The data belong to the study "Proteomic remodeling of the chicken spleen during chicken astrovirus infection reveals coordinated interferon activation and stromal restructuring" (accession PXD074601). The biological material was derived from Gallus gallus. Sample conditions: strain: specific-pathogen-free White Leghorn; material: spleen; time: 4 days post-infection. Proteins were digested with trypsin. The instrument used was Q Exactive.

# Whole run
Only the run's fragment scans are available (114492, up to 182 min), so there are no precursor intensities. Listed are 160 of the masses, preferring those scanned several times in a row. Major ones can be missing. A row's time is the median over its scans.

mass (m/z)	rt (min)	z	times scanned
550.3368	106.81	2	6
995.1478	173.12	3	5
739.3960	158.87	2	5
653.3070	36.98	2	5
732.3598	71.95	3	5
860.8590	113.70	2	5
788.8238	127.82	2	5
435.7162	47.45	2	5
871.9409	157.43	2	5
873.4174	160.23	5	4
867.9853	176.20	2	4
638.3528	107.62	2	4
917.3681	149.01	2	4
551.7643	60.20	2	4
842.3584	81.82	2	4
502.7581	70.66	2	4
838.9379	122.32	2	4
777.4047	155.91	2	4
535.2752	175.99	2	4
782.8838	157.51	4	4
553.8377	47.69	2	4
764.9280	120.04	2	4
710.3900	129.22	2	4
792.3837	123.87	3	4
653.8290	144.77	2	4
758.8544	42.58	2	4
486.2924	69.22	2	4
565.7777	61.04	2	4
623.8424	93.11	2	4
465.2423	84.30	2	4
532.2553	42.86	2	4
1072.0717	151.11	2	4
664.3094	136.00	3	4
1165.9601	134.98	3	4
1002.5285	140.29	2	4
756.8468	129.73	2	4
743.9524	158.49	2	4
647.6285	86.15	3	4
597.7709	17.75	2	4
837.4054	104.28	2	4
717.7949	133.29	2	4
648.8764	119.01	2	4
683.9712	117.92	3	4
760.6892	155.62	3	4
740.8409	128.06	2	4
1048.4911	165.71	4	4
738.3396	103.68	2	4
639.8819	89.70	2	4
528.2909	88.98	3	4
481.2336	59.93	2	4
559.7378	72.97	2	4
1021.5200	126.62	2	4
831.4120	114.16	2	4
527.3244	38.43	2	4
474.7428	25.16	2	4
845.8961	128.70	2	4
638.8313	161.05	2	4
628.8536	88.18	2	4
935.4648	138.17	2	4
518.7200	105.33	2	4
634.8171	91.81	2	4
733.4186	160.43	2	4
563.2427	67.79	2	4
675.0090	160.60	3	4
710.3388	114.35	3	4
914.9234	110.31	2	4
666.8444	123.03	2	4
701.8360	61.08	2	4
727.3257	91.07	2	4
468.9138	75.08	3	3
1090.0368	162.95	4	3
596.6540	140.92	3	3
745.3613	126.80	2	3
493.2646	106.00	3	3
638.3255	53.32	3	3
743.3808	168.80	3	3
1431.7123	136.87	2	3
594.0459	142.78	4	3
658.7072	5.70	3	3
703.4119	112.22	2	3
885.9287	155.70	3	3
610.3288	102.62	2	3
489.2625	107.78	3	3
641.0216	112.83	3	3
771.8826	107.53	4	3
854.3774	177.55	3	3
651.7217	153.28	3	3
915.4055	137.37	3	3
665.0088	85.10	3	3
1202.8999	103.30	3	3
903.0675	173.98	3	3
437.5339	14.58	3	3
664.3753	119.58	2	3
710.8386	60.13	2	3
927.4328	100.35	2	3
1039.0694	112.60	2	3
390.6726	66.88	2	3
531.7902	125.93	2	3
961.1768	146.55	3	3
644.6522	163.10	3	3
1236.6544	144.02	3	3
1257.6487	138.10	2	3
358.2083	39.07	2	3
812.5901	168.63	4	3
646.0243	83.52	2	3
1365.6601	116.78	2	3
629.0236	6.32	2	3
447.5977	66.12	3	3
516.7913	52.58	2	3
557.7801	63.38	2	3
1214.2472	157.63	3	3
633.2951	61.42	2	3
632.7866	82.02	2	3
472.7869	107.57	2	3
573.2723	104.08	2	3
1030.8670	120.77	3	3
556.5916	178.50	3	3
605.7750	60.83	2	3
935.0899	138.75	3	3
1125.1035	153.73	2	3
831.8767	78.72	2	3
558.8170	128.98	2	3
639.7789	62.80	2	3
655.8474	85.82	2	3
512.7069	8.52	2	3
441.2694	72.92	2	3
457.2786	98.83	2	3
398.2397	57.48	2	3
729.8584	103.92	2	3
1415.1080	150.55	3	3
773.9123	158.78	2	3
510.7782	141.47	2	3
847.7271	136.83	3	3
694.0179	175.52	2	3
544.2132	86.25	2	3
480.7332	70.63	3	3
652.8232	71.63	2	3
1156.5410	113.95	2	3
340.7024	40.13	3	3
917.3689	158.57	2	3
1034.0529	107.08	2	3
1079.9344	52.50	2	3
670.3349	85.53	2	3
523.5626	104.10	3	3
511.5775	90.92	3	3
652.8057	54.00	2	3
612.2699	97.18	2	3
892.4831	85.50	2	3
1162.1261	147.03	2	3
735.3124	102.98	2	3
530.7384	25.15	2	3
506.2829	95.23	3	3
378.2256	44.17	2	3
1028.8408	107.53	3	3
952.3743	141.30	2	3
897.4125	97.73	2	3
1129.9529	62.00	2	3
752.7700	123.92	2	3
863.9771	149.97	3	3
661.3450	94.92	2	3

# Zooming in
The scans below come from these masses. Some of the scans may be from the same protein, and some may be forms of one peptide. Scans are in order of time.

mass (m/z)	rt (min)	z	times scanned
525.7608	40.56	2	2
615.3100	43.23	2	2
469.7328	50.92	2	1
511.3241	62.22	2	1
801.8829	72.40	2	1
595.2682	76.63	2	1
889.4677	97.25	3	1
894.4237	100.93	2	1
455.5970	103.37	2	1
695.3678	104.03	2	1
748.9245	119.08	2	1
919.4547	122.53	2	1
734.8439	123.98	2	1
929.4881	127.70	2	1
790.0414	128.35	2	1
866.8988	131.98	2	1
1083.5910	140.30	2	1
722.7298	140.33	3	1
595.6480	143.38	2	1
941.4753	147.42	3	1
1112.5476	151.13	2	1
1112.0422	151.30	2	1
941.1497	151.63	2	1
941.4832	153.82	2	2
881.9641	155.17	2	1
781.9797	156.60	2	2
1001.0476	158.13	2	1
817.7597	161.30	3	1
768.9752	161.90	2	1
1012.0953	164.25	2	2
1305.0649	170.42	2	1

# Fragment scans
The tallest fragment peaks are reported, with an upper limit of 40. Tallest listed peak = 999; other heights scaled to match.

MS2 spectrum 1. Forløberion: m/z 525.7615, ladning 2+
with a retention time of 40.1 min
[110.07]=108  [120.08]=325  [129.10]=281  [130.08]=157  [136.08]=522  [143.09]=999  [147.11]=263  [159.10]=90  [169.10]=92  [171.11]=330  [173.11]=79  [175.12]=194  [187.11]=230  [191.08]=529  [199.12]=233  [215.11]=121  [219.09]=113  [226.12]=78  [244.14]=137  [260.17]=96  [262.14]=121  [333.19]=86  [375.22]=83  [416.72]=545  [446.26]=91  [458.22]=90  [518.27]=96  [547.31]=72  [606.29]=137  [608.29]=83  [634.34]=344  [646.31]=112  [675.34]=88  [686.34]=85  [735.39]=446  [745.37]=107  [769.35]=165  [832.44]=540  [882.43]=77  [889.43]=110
Fragment annotation:
147.11	y1
191.08	a2
262.14	y2
375.22	y3
416.72	y8++
446.26	y4
458.22	internal-PTSTA
547.31	y5
634.34	y6
735.39	y7
832.44	y8
Sequence: SMPTSTALDK (0.99)
Protein: Phosphoglucomutase 5 (PGM5, A0A8V0YJR4)

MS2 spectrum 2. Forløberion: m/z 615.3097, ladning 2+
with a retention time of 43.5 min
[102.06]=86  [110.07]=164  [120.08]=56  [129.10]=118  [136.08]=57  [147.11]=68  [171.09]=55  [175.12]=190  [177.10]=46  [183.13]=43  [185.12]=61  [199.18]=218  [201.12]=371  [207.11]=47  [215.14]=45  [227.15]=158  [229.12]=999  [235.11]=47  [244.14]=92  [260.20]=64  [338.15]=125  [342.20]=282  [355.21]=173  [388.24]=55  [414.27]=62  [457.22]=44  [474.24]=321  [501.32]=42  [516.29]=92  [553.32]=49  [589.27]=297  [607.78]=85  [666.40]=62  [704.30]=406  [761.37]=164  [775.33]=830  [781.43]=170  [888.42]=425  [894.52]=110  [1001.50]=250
Fragment annotation:
102.06	Imm-E
110.07	Imm-H
175.12	y1
201.12	a2
229.12	b2
342.20	b3
888.42	y7
1001.50	y8
Sequence: VEIHGLC(+45.99)KER (0.35)
Protein: WD repeat-containing protein 81 (WDR81, A0A8V1ANI3), if the peptide is right

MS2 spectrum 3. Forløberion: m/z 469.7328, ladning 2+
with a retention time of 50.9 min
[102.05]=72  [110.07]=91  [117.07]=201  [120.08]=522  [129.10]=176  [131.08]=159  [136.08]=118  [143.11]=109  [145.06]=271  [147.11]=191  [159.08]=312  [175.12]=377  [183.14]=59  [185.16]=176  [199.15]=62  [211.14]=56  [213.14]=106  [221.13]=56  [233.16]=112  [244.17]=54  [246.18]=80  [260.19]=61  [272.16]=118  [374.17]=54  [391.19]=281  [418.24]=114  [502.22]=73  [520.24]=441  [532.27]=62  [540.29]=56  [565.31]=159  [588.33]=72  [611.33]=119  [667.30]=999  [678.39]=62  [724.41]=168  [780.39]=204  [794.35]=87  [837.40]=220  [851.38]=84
Fragment annotation:
120.08	Imm-F
159.08	b2
175.12	y1
244.17	a3
272.16	b3
374.17	y3-NH3
391.19	y3
502.22	y4-H2O
520.24	y4
667.30	y5
780.39	y6
837.40	y7
Sequence: TGLFESER (0.99)
Protein: Phosphoglucomutase 5 (PGM5, A0A8V0YJR4)

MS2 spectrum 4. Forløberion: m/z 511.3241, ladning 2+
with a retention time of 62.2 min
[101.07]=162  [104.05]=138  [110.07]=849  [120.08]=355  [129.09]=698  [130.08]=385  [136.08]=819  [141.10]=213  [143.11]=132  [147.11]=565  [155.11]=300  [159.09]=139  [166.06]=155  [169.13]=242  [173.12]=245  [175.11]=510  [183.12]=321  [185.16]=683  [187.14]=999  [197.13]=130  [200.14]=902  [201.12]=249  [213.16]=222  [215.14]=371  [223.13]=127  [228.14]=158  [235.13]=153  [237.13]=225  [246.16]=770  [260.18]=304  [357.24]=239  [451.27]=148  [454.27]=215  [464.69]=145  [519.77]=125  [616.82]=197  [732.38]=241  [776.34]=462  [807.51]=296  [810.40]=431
Fragment annotation: none
Sequence: unassigned

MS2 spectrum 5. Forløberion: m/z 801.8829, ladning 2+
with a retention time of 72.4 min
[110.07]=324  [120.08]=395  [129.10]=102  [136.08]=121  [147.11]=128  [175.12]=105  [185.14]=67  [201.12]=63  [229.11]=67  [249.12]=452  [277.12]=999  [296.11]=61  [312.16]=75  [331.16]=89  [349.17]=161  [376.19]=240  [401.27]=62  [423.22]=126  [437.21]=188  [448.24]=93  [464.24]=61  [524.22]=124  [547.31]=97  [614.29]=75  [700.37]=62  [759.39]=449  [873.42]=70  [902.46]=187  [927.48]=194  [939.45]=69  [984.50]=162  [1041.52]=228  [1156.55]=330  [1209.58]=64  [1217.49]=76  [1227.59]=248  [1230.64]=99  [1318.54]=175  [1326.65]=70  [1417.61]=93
Fragment annotation:
120.08	Imm-F
147.11	y1
249.12	a2
277.12	b2
312.16	internal-PDV
331.16	y3-H2O
349.17	y3
376.19	b3
448.24	y4
464.24	y9++
547.31	y5
614.29	y13++
759.39	y7
927.48	y9
984.50	y10
1041.52	y11
1156.55	y12
1209.58	y13-H2O
1227.59	y13
1326.65	y14
Sequence: FEVAN(+0.98)GGPAPDVVSDK (0.99)
Protein: Phosphoglucomutase 5 (PGM5, A0A8V0YJR4)

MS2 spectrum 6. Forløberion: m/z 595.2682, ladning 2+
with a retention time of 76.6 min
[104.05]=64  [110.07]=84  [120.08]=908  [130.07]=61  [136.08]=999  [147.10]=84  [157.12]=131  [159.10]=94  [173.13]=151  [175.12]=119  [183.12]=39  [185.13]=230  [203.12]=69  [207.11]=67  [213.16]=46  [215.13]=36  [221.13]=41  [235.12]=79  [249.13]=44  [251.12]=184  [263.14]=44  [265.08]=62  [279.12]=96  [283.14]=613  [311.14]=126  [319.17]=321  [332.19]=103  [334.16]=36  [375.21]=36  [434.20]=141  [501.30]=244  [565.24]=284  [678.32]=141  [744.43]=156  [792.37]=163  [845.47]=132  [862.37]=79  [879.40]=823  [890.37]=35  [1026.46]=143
Fragment annotation:
104.05	Imm-M
120.08	Imm-F
136.08	Imm-Y
175.12	y1
283.14	a2
311.14	b2
319.17	y3
434.20	y4
565.24	y5
678.32	y6
792.37	y7
862.37	y8-NH3
879.40	y8
1026.46	y9
Sequence: YFSNLMDSGR (0.99)
Protein: Phosphoglucomutase 5 (PGM5, A0A8V0YJR4)

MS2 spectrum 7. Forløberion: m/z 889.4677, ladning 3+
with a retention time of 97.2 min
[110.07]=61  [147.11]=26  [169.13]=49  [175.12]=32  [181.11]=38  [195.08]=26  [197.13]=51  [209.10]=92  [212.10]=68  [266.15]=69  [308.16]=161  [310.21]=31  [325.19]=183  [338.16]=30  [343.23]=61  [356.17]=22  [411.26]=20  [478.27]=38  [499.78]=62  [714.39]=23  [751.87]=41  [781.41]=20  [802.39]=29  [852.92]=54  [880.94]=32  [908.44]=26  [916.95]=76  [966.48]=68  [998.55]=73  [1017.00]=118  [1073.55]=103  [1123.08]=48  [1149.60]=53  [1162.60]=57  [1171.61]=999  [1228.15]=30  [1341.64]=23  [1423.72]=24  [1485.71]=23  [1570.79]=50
Fragment annotation:
169.13	internal-PV-CO
175.12	y1
195.08	b2-NH3
197.13	internal-PV
212.10	b2
308.16	b3-NH3
310.21	internal-IPV
325.19	b3
411.26	internal-PVLT
499.78	y10++
714.39	y8
751.87	y14++
781.41	y22+++
802.39	y15++
852.92	y16++
908.44	y17-NH3++
916.95	y17++
966.48	y18++
998.55	y10
1017.00	y19++
1073.55	y20++
1123.08	y21++
1162.60	y22-H2O++
1171.61	y22++
1228.15	y23++
1485.71	y14-NH3
Sequence: NPIPVLTVQTTPYEDQRPTGGGGLR (0.99)
Protein: Phosphoglucomutase 5 (PGM5, A0A8V0YJR4)

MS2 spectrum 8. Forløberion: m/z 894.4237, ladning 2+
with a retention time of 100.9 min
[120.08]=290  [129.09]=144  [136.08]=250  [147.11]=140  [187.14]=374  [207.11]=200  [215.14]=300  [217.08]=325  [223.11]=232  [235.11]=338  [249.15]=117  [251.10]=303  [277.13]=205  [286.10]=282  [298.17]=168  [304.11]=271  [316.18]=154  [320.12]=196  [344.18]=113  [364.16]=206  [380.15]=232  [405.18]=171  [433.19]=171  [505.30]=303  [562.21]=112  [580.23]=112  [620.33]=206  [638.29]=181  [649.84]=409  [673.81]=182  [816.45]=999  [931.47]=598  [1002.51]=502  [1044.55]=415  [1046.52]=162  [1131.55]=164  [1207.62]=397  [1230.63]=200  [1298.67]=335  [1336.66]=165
Fragment annotation:
120.08	Imm-F
136.08	Imm-Y
147.11	y1
217.08	b2
286.10	b3-H2O
304.11	b3
505.30	y5
562.21	b5-H2O
580.23	b5
620.33	y6
816.45	y8
931.47	y9
1044.55	y10
1207.62	y11
1336.66	y12
Sequence: TDSFEYIDPVDGTVTK at M+1 (0.99)
Protein: Phosphoglucomutase 5 (PGM5, A0A8V0YJR4)

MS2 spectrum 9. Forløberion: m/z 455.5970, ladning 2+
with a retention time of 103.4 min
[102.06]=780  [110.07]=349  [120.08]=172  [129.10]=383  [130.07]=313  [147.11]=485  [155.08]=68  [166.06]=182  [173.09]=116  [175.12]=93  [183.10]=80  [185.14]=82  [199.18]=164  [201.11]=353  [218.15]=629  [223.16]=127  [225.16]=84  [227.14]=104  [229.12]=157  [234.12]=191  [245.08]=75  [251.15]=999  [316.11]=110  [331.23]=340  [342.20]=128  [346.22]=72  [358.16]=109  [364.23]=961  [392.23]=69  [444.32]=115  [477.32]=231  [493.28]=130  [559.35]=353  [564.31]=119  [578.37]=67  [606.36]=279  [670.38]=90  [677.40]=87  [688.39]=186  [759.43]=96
Fragment annotation: none
Sequence: unknown
Part of the spectrum fits: IHLLEAEDLIAK/3 at m/z 455.60, with y1 147.11, y2 218.15, b2 251.15, y3 331.23, b3 364.23, y4 444.32, b4 477.32, y5 559.35, b5 606.36, b6 677.40, y7 759.43

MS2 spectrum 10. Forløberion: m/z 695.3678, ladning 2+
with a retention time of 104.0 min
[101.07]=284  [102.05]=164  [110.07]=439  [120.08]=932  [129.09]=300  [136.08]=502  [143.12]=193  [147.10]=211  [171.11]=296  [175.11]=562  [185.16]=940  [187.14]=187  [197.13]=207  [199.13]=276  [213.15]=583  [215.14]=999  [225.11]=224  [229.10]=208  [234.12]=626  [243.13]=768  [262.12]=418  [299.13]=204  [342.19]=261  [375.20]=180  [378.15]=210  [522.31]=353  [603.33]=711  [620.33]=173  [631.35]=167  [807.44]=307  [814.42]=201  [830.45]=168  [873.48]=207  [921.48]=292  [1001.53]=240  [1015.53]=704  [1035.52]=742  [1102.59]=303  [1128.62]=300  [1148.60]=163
Fragment annotation:
101.07	Imm-Q
120.08	Imm-F
234.12	a2
262.12	b2
375.20	b3
603.33	y5
830.45	y7
1015.53	y9
1128.62	y10
Sequence: NFLGQQVPFPSR (0.90)
Protein: 3-hydroxyacyl-CoA dehydrogenase type-2 (HSD17B10, A0A8V0X2T8)
Looks chimeric with: VLELLTSSHTQLETLQNR/3 at m/z 694.71, with y5 631.35, y7 873.48, y8 1001.53, y9 1102.59

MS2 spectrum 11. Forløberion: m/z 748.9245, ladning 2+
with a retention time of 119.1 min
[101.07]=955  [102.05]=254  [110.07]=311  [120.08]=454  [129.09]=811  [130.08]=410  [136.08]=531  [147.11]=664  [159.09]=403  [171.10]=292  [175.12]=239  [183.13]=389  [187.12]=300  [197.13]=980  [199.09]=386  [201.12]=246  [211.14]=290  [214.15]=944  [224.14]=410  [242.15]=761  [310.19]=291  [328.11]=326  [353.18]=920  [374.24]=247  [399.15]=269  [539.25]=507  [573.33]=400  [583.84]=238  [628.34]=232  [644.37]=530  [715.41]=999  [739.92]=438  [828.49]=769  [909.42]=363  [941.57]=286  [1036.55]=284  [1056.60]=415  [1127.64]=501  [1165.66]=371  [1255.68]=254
Fragment annotation:
101.07	a1
147.11	y1
214.15	a2
224.14	b2-H2O
242.15	b2
353.18	b3-NH3
374.24	y3
539.25	b5-NH3
573.33	y5
644.37	y6
715.41	y7
739.92	prec-H2O++
828.49	y8
941.57	y9
1056.60	y10
1127.64	y11
1255.68	y12
Sequence: QLQADILAAAQNLK (0.99)
Protein: Transmembrane protein 119 (TMEM119, A0A8V0ZII7)

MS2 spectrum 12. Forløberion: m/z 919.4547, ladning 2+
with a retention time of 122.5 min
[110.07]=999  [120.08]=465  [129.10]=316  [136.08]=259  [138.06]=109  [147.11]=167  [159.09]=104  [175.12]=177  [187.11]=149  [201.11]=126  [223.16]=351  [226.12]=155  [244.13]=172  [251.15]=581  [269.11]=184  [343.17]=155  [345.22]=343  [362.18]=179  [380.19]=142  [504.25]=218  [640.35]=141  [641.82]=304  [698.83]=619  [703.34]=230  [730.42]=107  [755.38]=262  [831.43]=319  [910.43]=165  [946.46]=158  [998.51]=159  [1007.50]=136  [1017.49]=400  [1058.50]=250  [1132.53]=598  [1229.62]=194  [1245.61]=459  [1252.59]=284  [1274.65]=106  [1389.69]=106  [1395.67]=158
Fragment annotation:
110.07	Imm-H
120.08	Imm-F
136.08	Imm-Y
175.12	y1
187.11	b2
730.42	y7
910.43	prec-NH3++
998.51	y9
1274.65	y11
1389.69	y12
Sequence: VSNFDYLMHLNSLAGR at M+1 (0.70)
Protein: WD repeat-containing protein 81 (WDR81, A0A8V1ANI3), if the peptide is right

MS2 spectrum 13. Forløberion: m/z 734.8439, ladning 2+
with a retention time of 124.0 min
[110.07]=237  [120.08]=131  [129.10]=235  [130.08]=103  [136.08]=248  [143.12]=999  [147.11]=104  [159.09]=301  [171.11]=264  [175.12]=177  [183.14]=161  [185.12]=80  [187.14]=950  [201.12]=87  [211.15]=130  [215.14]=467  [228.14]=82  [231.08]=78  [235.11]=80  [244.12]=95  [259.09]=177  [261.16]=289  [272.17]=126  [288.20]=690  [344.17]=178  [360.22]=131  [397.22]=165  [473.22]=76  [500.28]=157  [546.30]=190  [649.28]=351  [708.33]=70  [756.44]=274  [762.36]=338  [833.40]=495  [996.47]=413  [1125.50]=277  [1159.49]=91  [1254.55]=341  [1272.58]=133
Fragment annotation:
136.08	Imm-Y
175.12	y1
187.14	a2
215.14	b2
235.11	internal-YA
259.09	internal-EE
288.20	y2
473.22	b4
500.28	y4
649.28	y5
762.36	y6
833.40	y7
996.47	y8
1125.50	y9
1254.55	y10
Sequence: TLEEYAIC(+45.99)PDLR (0.99)
Protein: Phosphoglucomutase 5 (PGM5, A0A8V0YJR4)

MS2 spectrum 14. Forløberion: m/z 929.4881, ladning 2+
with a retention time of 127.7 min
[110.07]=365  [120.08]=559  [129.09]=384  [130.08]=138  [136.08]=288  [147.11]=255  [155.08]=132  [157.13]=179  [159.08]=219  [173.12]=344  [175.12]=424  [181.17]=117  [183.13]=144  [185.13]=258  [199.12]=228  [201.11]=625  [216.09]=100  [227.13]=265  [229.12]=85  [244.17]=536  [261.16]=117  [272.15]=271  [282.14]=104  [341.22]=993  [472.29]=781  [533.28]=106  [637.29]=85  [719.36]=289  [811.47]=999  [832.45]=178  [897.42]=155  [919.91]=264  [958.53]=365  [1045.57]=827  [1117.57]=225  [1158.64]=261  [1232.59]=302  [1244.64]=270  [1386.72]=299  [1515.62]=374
Fragment annotation:
120.08	Imm-F
175.12	y1
244.17	a3
472.29	y4
811.47	y7
958.53	y8
1045.57	y9
1158.64	y10
1386.72	y12
Sequence: SLAEANNLSFPLEPLSR (0.90)
Protein: Cyclin Y (CCNY, A0A8V0XP97)

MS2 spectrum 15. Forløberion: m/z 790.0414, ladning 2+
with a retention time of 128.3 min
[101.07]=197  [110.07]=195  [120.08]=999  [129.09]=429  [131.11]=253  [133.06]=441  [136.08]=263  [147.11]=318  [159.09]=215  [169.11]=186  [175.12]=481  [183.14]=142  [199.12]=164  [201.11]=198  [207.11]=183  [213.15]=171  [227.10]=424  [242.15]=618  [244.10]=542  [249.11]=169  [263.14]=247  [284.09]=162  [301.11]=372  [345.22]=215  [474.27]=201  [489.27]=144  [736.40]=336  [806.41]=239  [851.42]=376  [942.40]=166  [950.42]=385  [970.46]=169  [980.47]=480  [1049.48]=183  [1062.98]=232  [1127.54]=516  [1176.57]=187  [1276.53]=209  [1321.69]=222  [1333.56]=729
Fragment annotation: none
Sequence: none found
Part of the spectrum fits: DQGC(+45.99)FEDYVEGLR/2 at m/z 788.82, with y1 175.12, b3 301.11, y3 345.22, y4 474.27, y6 736.40, y7 851.42, y8 980.47, y9 1127.54, y10 1276.53, y11 1333.56

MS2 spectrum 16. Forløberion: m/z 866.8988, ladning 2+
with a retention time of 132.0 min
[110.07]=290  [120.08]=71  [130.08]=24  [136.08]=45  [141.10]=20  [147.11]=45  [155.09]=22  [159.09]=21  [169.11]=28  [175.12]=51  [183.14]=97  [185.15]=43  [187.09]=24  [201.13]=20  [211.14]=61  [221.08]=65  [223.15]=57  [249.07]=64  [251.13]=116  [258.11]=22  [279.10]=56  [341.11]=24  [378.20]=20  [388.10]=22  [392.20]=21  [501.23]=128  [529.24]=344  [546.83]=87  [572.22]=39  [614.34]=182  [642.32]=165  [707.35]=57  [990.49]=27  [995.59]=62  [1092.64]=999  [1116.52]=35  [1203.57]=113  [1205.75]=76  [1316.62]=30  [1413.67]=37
Fragment annotation:
120.08	Imm-F
147.11	y1
221.08	a2
249.07	b2
378.20	y4
707.35	y13++
1116.52	y10
1203.57	y11
1316.62	y12
1413.67	y13
Sequence: C(+45.99)VAPLSSEDFFLSGSK (0.90)
Protein: WD repeat-containing protein 81 (WDR81, A0A8V1ANI3)
Looks chimeric with: DYLHLPPEIVPATLR/2 at m/z 867.48, with y1 175.12, b2 279.10, b4 529.24, b5 642.32, y9 995.59, y10 1092.64

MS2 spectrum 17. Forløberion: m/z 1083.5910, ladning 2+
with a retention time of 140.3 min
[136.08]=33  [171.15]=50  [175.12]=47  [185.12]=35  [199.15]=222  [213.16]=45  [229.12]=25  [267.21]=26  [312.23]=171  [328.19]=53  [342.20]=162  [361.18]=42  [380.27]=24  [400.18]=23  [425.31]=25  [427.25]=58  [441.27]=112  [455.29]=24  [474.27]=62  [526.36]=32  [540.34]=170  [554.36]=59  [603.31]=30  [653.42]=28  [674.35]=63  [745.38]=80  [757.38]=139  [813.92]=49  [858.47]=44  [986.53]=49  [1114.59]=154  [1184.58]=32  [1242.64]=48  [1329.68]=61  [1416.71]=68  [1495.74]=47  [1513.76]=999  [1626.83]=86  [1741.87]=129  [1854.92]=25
Fragment annotation:
171.15	a2
175.12	y1
213.16	internal-VL
229.12	internal-LD
312.23	b3
342.20	internal-LLD
361.18	y3
400.18	internal-PSSQ
425.31	b4
441.27	internal-VLLD
455.29	internal-LLDL
474.27	y4
540.34	b5
603.31	y5
653.42	b6
674.35	y6
745.38	y7
757.38	y15++
813.92	y16++
858.47	y8
986.53	y9
1114.59	y11
1242.64	y12
1329.68	y13
1416.71	y14
1495.74	y15-H2O
1513.76	y15
1626.83	y16
1741.87	y17
Sequence: VVLLDLPSSQGAQLAAELGER (0.99)
Protein: 3-hydroxyacyl-CoA dehydrogenase type-2 (HSD17B10, A0A8V0X2T8)

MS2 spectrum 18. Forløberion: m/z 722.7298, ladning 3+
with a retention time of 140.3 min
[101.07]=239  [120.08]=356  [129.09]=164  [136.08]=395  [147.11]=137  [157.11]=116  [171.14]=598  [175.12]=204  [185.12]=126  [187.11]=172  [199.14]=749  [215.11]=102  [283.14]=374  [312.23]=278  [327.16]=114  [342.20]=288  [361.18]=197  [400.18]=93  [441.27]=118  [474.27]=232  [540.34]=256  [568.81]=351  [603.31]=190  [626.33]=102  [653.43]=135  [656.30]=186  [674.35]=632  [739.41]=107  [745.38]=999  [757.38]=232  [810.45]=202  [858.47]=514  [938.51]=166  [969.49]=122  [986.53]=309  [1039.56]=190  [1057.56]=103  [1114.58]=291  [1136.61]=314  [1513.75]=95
Same neutral mass as scan 17, in a different charge state and at about the same time. The peaks in common include scan 17's y5, y6, y7, y8, y9, y11, y15 and y15++.
Fragment annotation:
101.07	Imm-Q
175.12	y1
199.14	b2
312.23	b3
342.20	internal-LLD
361.18	y3
400.18	internal-PSSQ
441.27	internal-VLLD
474.27	y4
540.34	b5
603.31	y5
653.43	b6
674.35	y6
745.38	y7
757.38	y15++
858.47	y8
986.53	y9
1039.56	y10-H2O
1057.56	y10
1114.58	y11
1513.75	y15
Sequence: VVLLDLPSSQGAQLAAELGER (0.99)
Protein: 3-hydroxyacyl-CoA dehydrogenase type-2 (HSD17B10, A0A8V0X2T8)

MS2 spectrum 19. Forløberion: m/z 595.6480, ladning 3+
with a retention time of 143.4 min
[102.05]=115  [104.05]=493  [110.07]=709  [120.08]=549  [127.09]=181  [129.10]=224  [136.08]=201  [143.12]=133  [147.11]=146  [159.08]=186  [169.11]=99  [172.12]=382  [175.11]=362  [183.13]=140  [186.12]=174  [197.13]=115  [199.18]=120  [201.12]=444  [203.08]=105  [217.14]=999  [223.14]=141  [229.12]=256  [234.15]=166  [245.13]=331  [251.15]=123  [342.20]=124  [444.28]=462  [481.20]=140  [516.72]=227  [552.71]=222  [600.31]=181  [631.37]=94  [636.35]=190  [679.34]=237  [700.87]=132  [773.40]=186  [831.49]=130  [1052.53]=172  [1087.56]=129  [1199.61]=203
Fragment annotation:
102.05	Imm-E
104.05	Imm-M
110.07	Imm-H
120.08	Imm-F
147.11	y1
217.14	a2
229.12	internal-LD
234.15	y2
245.13	b2
251.15	internal-LH
342.20	internal-LLD
444.28	y4
600.31	y10++
1052.53	y9
1199.61	y10
Sequence: MLLDIFDENLHPLSK (0.75)
Protein: Cyclin Y (CCNY, A0A8V0XP97), if the peptide is right

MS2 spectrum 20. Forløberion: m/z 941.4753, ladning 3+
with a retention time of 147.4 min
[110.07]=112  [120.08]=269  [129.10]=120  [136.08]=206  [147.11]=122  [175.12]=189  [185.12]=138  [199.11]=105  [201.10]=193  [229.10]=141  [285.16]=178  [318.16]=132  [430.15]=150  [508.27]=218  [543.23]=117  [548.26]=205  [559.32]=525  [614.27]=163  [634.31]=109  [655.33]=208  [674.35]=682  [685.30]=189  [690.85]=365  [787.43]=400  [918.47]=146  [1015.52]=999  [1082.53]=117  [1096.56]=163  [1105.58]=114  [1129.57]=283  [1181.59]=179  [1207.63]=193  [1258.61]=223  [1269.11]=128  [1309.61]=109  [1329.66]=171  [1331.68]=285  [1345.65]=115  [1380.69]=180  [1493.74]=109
Fragment annotation:
110.07	Imm-H
136.08	Imm-Y
175.12	y1
201.10	internal-PM-CO
229.10	internal-PM
285.16	b3
508.27	y9++
559.32	y5
655.33	b12++
674.35	y6
690.85	b13++
787.43	y7
918.47	y8
1015.52	y9
1082.53	b10
1129.57	y10
1181.59	b11
1258.61	y11
1329.66	y12
1380.69	b13
Sequence: LGNPSEYAHLVQALAENPMIN(+0.98)GEVVR (0.99)
Protein: 3-hydroxyacyl-CoA dehydrogenase type-2 (HSD17B10, A0A8V0X2T8)

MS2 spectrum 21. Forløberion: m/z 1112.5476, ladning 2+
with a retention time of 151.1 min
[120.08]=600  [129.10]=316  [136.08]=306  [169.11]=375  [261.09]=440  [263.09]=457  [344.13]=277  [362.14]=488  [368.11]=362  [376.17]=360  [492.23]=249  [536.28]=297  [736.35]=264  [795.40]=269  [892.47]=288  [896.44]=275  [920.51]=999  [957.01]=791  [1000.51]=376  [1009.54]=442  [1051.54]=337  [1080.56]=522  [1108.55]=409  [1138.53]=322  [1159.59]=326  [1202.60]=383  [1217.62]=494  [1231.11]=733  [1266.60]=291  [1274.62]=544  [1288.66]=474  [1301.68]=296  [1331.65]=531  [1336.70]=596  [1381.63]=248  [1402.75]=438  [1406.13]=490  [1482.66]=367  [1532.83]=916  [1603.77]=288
Fragment annotation:
120.08	Imm-F
129.10	y1-H2O
368.11	b3
892.47	y18++
1301.68	y13
1402.75	y14
Sequence: C(+45.99)AFAPANVTSAEEVEAALALAK at M+2 (0.60)
Protein: 3-hydroxyacyl-CoA dehydrogenase type-2 (HSD17B10, A0A8V0X2T8), if the peptide is right

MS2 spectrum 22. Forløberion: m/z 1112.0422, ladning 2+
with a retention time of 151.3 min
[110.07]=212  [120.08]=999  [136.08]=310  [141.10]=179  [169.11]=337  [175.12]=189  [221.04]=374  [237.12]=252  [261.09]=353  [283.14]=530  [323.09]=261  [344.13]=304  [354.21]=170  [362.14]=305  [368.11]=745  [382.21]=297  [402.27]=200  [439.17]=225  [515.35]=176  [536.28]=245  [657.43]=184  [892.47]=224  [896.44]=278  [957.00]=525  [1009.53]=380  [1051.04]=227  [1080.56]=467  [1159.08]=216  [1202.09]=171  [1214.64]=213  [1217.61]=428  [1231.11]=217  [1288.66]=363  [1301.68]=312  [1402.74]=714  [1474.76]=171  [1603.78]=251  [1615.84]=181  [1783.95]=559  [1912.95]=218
Fragment annotation:
120.08	Imm-F
221.04	b2
283.14	internal-PAN
368.11	b3
382.21	internal-PANV
402.27	y4
515.35	y5
657.43	y7
892.47	y18++
1301.68	y13
1402.74	y14
1615.84	y16
1783.95	y18
Sequence: C(+45.99)AFAPANVTSAEEVEAALALAK at M+1 (0.90)
Protein: 3-hydroxyacyl-CoA dehydrogenase type-2 (HSD17B10, A0A8V0X2T8)

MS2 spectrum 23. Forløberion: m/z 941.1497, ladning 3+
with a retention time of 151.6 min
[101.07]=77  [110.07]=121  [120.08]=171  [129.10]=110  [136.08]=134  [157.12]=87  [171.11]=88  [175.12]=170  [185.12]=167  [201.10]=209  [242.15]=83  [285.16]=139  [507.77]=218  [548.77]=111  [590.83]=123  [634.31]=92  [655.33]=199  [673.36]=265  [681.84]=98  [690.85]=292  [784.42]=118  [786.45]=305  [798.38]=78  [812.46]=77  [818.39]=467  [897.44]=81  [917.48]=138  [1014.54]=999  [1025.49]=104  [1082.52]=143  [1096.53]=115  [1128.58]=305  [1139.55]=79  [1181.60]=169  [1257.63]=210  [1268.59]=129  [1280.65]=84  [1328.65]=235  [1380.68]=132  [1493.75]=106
Compared with scan 20, the neutral mass is about 0.98 Da lighter. The peaks in common include scan 20's b3, b10, b11, b12++, b13, b13++ and y1. Shifted by that mass, divided by the ion's charge: that scan's y6 to 673.36, y7 to 786.45, y8 to 917.48, y9 to 1014.54, y9++ to 507.77.
Fragment annotation:
101.07	Imm-Q
110.07	Imm-H
136.08	Imm-Y
171.11	b2
175.12	y1
285.16	b3
507.77	y9++
655.33	b12++
673.36	y6
681.84	b13-H2O++
690.85	b13++
786.45	y7
917.48	y8
1014.54	y9
1082.52	b10
1128.58	y10
1181.60	b11
1257.63	y11
1328.65	y12
1380.68	b13
Sequence: LGNPSEYAHLVQALAENPMINGEVVR (0.99)
Protein: 3-hydroxyacyl-CoA dehydrogenase type-2 (HSD17B10, A0A8V0X2T8)

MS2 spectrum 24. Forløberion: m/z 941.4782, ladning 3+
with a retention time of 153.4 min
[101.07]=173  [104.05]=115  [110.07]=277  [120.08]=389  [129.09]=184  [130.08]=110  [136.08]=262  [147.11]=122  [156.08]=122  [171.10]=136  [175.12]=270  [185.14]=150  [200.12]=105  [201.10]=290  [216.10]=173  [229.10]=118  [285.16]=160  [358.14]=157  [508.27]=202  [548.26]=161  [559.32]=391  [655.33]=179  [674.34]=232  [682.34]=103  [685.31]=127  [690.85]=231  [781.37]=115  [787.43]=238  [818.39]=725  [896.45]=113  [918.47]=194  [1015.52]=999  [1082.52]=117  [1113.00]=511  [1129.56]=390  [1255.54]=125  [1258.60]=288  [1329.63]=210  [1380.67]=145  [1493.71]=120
Same precursor as scan 20, but 6 min later. The peaks in common include that scan's y6, y7, y8, y9, y9++, y10, y11 and y12.
Fragment annotation:
101.07	Imm-Q
104.05	Imm-M
110.07	Imm-H
136.08	Imm-Y
175.12	y1
201.10	internal-PM-CO
229.10	internal-PM
285.16	b3
508.27	y9++
559.32	y5
655.33	b12++
674.34	y6
682.34	b13-NH3++
690.85	b13++
787.43	y7
918.47	y8
1015.52	y9
1082.52	b10
1129.56	y10
1258.60	y11
1329.63	y12
1380.67	b13
Sequence: LGNPSEYAHLVQALAENPMIN(+0.98)GEVVR (0.99)
Protein: 3-hydroxyacyl-CoA dehydrogenase type-2 (HSD17B10, A0A8V0X2T8)

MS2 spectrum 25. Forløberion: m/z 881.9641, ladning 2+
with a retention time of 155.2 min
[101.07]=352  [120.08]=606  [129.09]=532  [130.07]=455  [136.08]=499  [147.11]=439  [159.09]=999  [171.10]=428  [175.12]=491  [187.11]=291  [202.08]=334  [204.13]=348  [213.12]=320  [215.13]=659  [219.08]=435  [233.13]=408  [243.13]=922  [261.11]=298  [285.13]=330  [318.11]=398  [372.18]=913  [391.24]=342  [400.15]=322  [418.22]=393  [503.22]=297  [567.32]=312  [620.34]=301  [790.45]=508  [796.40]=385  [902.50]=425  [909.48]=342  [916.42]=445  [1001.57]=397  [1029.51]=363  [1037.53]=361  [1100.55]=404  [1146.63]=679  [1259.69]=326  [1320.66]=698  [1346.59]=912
Fragment annotation:
147.11	y1
243.13	b2
372.18	b3
503.22	b4
620.34	y6
790.45	y8
1146.63	y11
1259.69	y12
Sequence: LEEMINELAVAMTAVK at M+1 (0.90)
Protein: Uncharacterized protein (RCJMB04_11p16, Q5ZKB0)

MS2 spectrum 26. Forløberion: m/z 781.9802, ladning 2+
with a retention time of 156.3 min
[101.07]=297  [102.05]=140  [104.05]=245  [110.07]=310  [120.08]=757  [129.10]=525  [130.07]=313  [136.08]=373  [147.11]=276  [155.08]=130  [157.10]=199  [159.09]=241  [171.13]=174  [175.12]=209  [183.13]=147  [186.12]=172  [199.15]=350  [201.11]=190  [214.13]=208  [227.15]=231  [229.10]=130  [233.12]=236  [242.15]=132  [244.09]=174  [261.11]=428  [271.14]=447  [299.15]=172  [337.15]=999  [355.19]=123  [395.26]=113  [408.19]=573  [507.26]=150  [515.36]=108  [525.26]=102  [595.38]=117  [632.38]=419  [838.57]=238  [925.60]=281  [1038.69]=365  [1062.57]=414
Fragment annotation:
101.07	Imm-Q
102.05	a1
147.11	y1
337.15	b3-H2O
395.26	internal-PLIA
408.19	b4-H2O
507.26	b5-H2O
515.36	y5
525.26	b5
838.57	y8
925.60	y9
1038.69	y10
Sequence: EPQAVLSPLIAIALK (0.90)
Protein: Phosphoglucomutase 5 (PGM5, A0A8V0YJR4)

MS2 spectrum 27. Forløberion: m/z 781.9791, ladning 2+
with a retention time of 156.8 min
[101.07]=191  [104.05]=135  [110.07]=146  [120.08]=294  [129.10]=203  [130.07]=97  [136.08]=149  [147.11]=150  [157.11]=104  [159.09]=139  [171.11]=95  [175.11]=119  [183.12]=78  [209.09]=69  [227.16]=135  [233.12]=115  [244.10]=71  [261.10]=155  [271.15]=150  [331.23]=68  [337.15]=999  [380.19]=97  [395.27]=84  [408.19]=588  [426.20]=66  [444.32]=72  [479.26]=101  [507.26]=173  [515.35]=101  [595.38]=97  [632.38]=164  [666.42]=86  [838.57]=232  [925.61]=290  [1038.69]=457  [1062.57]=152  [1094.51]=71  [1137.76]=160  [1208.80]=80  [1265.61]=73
The same precursor as scan 26. The peaks in common include scan 26's y1, y5, y8, y9 and y10.
Fragment annotation:
101.07	Imm-Q
147.11	y1
209.09	b2-H2O
331.23	y3
337.15	b3-H2O
395.27	internal-PLIA
408.19	b4-H2O
426.20	b4
444.32	y4
507.26	b5-H2O
515.35	y5
838.57	y8
925.61	y9
1038.69	y10
1137.76	y11
1208.80	y12
Sequence: EPQAVLSPLIAIALK (0.99)
Protein: Phosphoglucomutase 5 (PGM5, A0A8V0YJR4)

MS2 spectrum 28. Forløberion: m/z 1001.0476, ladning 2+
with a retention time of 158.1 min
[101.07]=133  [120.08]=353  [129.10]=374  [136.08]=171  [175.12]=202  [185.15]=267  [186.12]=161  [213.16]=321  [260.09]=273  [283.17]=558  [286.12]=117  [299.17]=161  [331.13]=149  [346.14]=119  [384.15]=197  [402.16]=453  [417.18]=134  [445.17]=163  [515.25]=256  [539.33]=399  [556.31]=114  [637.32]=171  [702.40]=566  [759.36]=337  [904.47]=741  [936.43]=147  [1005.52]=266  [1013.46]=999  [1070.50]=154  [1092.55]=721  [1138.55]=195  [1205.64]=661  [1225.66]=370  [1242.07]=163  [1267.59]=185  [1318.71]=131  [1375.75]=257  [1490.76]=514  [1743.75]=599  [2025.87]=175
Fragment annotation:
101.07	Imm-Q
175.12	y1
213.16	b2
299.17	internal-IGQ
637.32	y5
904.47	y8
1005.52	y9
1092.55	y10
1205.64	y11
1318.71	y12
1375.75	y13
1490.76	y14
Sequence: LVIGQN(+0.98)GILSTPAVSC(+45.99)IIR (0.90)
Protein: Phosphoglucomutase 5 (PGM5, A0A8V0YJR4)

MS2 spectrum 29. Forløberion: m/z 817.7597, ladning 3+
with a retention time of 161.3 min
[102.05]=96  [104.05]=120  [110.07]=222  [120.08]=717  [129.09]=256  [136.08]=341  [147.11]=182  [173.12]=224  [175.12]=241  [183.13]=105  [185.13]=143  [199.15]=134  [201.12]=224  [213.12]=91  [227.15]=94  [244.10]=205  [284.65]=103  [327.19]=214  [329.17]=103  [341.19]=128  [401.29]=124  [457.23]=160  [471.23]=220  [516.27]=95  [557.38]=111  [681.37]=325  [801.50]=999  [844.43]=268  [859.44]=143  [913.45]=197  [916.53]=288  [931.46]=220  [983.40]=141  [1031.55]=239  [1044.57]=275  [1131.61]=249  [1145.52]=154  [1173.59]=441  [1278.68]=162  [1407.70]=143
Fragment annotation:
102.05	Imm-E
120.08	Imm-F
136.08	Imm-Y
175.12	y1
284.65	b5++
341.19	b6++
401.29	y3
457.23	b8-H2O++
471.23	b4
557.38	y5
681.37	b6
801.50	y7
844.43	b7
913.45	b8-H2O
916.53	y8
931.46	b8
1044.57	y9
1131.61	y10
1173.59	b10
1278.68	y11
1407.70	b12
Sequence: RAENPIYSLEFSQDPFGVLLR (0.99)
Protein: P-type domain-containing protein (GAA2, A0A8V0Z4C3)

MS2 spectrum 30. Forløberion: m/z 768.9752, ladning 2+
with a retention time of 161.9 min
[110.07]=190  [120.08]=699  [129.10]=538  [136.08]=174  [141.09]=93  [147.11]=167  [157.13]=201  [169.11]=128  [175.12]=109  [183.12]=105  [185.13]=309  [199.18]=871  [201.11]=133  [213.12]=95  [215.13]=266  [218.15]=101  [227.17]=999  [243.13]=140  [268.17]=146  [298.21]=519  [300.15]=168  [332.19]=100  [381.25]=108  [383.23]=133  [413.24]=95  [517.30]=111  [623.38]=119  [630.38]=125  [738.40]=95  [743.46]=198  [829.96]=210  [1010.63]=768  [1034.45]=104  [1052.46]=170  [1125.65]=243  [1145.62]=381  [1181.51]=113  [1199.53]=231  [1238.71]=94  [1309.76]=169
Fragment annotation:
147.11	y1
199.18	a2
227.17	b2
243.13	internal-LE
268.17	internal-PAV
298.21	b3
381.25	internal-PAVL
517.30	y4
623.38	b6
630.38	y5
743.46	y6
1010.63	y9
1125.65	y10
1309.76	y12
Sequence: LLALDPAVLLELQK at M+1 (0.99)
Protein: WD repeat-containing protein 81 (WDR81, A0A8V1ANI3)

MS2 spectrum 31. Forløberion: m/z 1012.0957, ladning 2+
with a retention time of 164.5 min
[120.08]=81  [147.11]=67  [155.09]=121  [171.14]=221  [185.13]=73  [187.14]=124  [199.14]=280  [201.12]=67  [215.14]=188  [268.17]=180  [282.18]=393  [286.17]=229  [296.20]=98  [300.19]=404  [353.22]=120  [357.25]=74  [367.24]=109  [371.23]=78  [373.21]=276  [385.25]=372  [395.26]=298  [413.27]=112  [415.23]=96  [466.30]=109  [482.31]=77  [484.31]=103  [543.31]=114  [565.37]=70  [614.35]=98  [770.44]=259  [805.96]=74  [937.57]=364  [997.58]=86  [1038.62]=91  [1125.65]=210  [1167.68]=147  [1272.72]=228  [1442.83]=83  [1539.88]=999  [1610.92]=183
Fragment annotation:
120.08	Imm-F
147.11	y1
185.13	internal-IA
187.14	internal-TI-CO
199.14	b2
201.12	internal-VT
215.14	internal-TI
282.18	b3-H2O
286.17	internal-TIA
300.19	b3
373.21	y3
385.25	internal-VTIA
395.26	b4-H2O
413.27	b4
415.23	internal-PGLF
466.30	b5-H2O
543.31	y5
565.37	internal-PLLAGL
614.35	y6
770.44	y15++
805.96	y16++
937.57	y9
1038.62	y10
1125.65	y11
1272.72	y12
1442.83	y14
1539.88	y15
1610.92	y16
Sequence: VVTIAPGLFSTPLLAGLPEK (0.99)
Protein: 3-hydroxyacyl-CoA dehydrogenase type-2 (HSD17B10, A0A8V0X2T8)

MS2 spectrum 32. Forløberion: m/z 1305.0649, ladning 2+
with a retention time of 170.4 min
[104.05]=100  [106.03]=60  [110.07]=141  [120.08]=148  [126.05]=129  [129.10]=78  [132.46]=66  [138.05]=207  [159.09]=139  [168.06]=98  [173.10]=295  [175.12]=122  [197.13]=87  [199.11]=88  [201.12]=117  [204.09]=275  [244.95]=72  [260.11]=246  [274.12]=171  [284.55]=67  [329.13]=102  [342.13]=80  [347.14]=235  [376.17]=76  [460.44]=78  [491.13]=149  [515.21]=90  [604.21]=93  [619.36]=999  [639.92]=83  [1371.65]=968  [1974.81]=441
Fragment annotation:
104.05	Imm-M
120.08	Imm-F
159.09	Imm-W
175.12	y1
199.11	internal-TP
201.12	internal-SI
260.11	b2
274.12	internal-SW
329.13	b3-H2O
342.13	internal-PDE
347.14	b3
491.13	internal-PDEC(+45.99)
515.21	b4-H2O
604.21	internal-PDEC(+45.99)I
619.36	y5
1371.65	y11
Sequence: MQSWTPDEC(+45.99)IPEFYTDPSIFR at M+1 (0.90)
Protein: WD repeat-containing protein 81 (WDR81, A0A8V1ANI3)

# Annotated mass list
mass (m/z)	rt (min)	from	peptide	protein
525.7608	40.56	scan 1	SMPTSTALDK	PGM5
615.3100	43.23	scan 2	VEIHGLC(+45.99)KER (only a guess)	WDR81, if the peptide is right
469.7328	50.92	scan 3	TGLFESER	PGM5
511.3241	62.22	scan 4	unknown	-
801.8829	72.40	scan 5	FEVAN(+0.98)GGPAPDVVSDK	PGM5
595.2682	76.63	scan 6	YFSNLMDSGR	PGM5
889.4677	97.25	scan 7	NPIPVLTVQTTPYEDQRPTGGGGLR	PGM5
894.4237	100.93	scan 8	TDSFEYIDPVDGTVTK at M+1	PGM5
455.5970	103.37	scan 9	unknown	-
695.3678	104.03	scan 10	NFLGQQVPFPSR	HSD17B10
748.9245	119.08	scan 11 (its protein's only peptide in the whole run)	QLQADILAAAQNLK	TMEM119 (rests on one peptide)
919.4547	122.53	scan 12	VSNFDYLMHLNSLAGR at M+1 (uncertain)	WDR81, if the peptide is right
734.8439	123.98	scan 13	TLEEYAIC(+45.99)PDLR	PGM5
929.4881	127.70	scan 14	SLAEANNLSFPLEPLSR	CCNY
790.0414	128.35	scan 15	unknown	-
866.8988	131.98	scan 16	C(+45.99)VAPLSSEDFFLSGSK	WDR81
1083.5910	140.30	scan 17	VVLLDLPSSQGAQLAAELGER	HSD17B10
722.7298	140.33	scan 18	VVLLDLPSSQGAQLAAELGER	HSD17B10
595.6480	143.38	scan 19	MLLDIFDENLHPLSK (uncertain)	CCNY, if the peptide is right
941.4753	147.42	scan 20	LGNPSEYAHLVQALAENPMIN(+0.98)GEVVR	HSD17B10
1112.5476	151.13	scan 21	C(+45.99)AFAPANVTSAEEVEAALALAK at M+2 (uncertain)	HSD17B10, if the peptide is right
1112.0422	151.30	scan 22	C(+45.99)AFAPANVTSAEEVEAALALAK at M+1	HSD17B10
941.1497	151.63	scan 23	LGNPSEYAHLVQALAENPMINGEVVR	HSD17B10
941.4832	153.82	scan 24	LGNPSEYAHLVQALAENPMIN(+0.98)GEVVR	HSD17B10
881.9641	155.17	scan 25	LEEMINELAVAMTAVK at M+1	Uncharacterized protein (Q5ZKB0)
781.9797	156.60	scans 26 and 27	EPQAVLSPLIAIALK	PGM5
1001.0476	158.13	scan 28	LVIGQN(+0.98)GILSTPAVSC(+45.99)IIR	PGM5
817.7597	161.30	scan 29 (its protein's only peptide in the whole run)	RAENPIYSLEFSQDPFGVLLR	GAA2 (rests on one peptide)
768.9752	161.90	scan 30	LLALDPAVLLELQK at M+1	WDR81
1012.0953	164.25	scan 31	VVTIAPGLFSTPLLAGLPEK	HSD17B10
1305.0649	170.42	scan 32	MQSWTPDEC(+45.99)IPEFYTDPSIFR at M+1	WDR81

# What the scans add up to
- Scans 1, 3, 5, 6, 7, 8, 13, 26, 27 and 28: 9 peptides of Phosphoglucomutase 5 (PGM5, A0A8V0YJR4). These scans cover residues 4-28, 31-38, 91-109, 136-151, 158-169, 325-334, 352-361, 462-477 and 522-536 of its 553 residues.
- Scans 10, 17, 18, 20, 22, 23, 24 and 31: 5 peptides of 3-hydroxyacyl-CoA dehydrogenase type-2 (HSD17B10, A0A8V0X2T8). These scans cover residues 197-239, 353-372 and 375-412 of its 421 residues. Scan 21 may belong here too.
- Scans 16, 30 and 32: 3 peptides of WD repeat-containing protein 81 (WDR81, A0A8V1ANI3). These scans cover residues 486-506, 1465-1478 and 1656-1671 of its 1946 residues. Scans 2 and 12 may belong here too.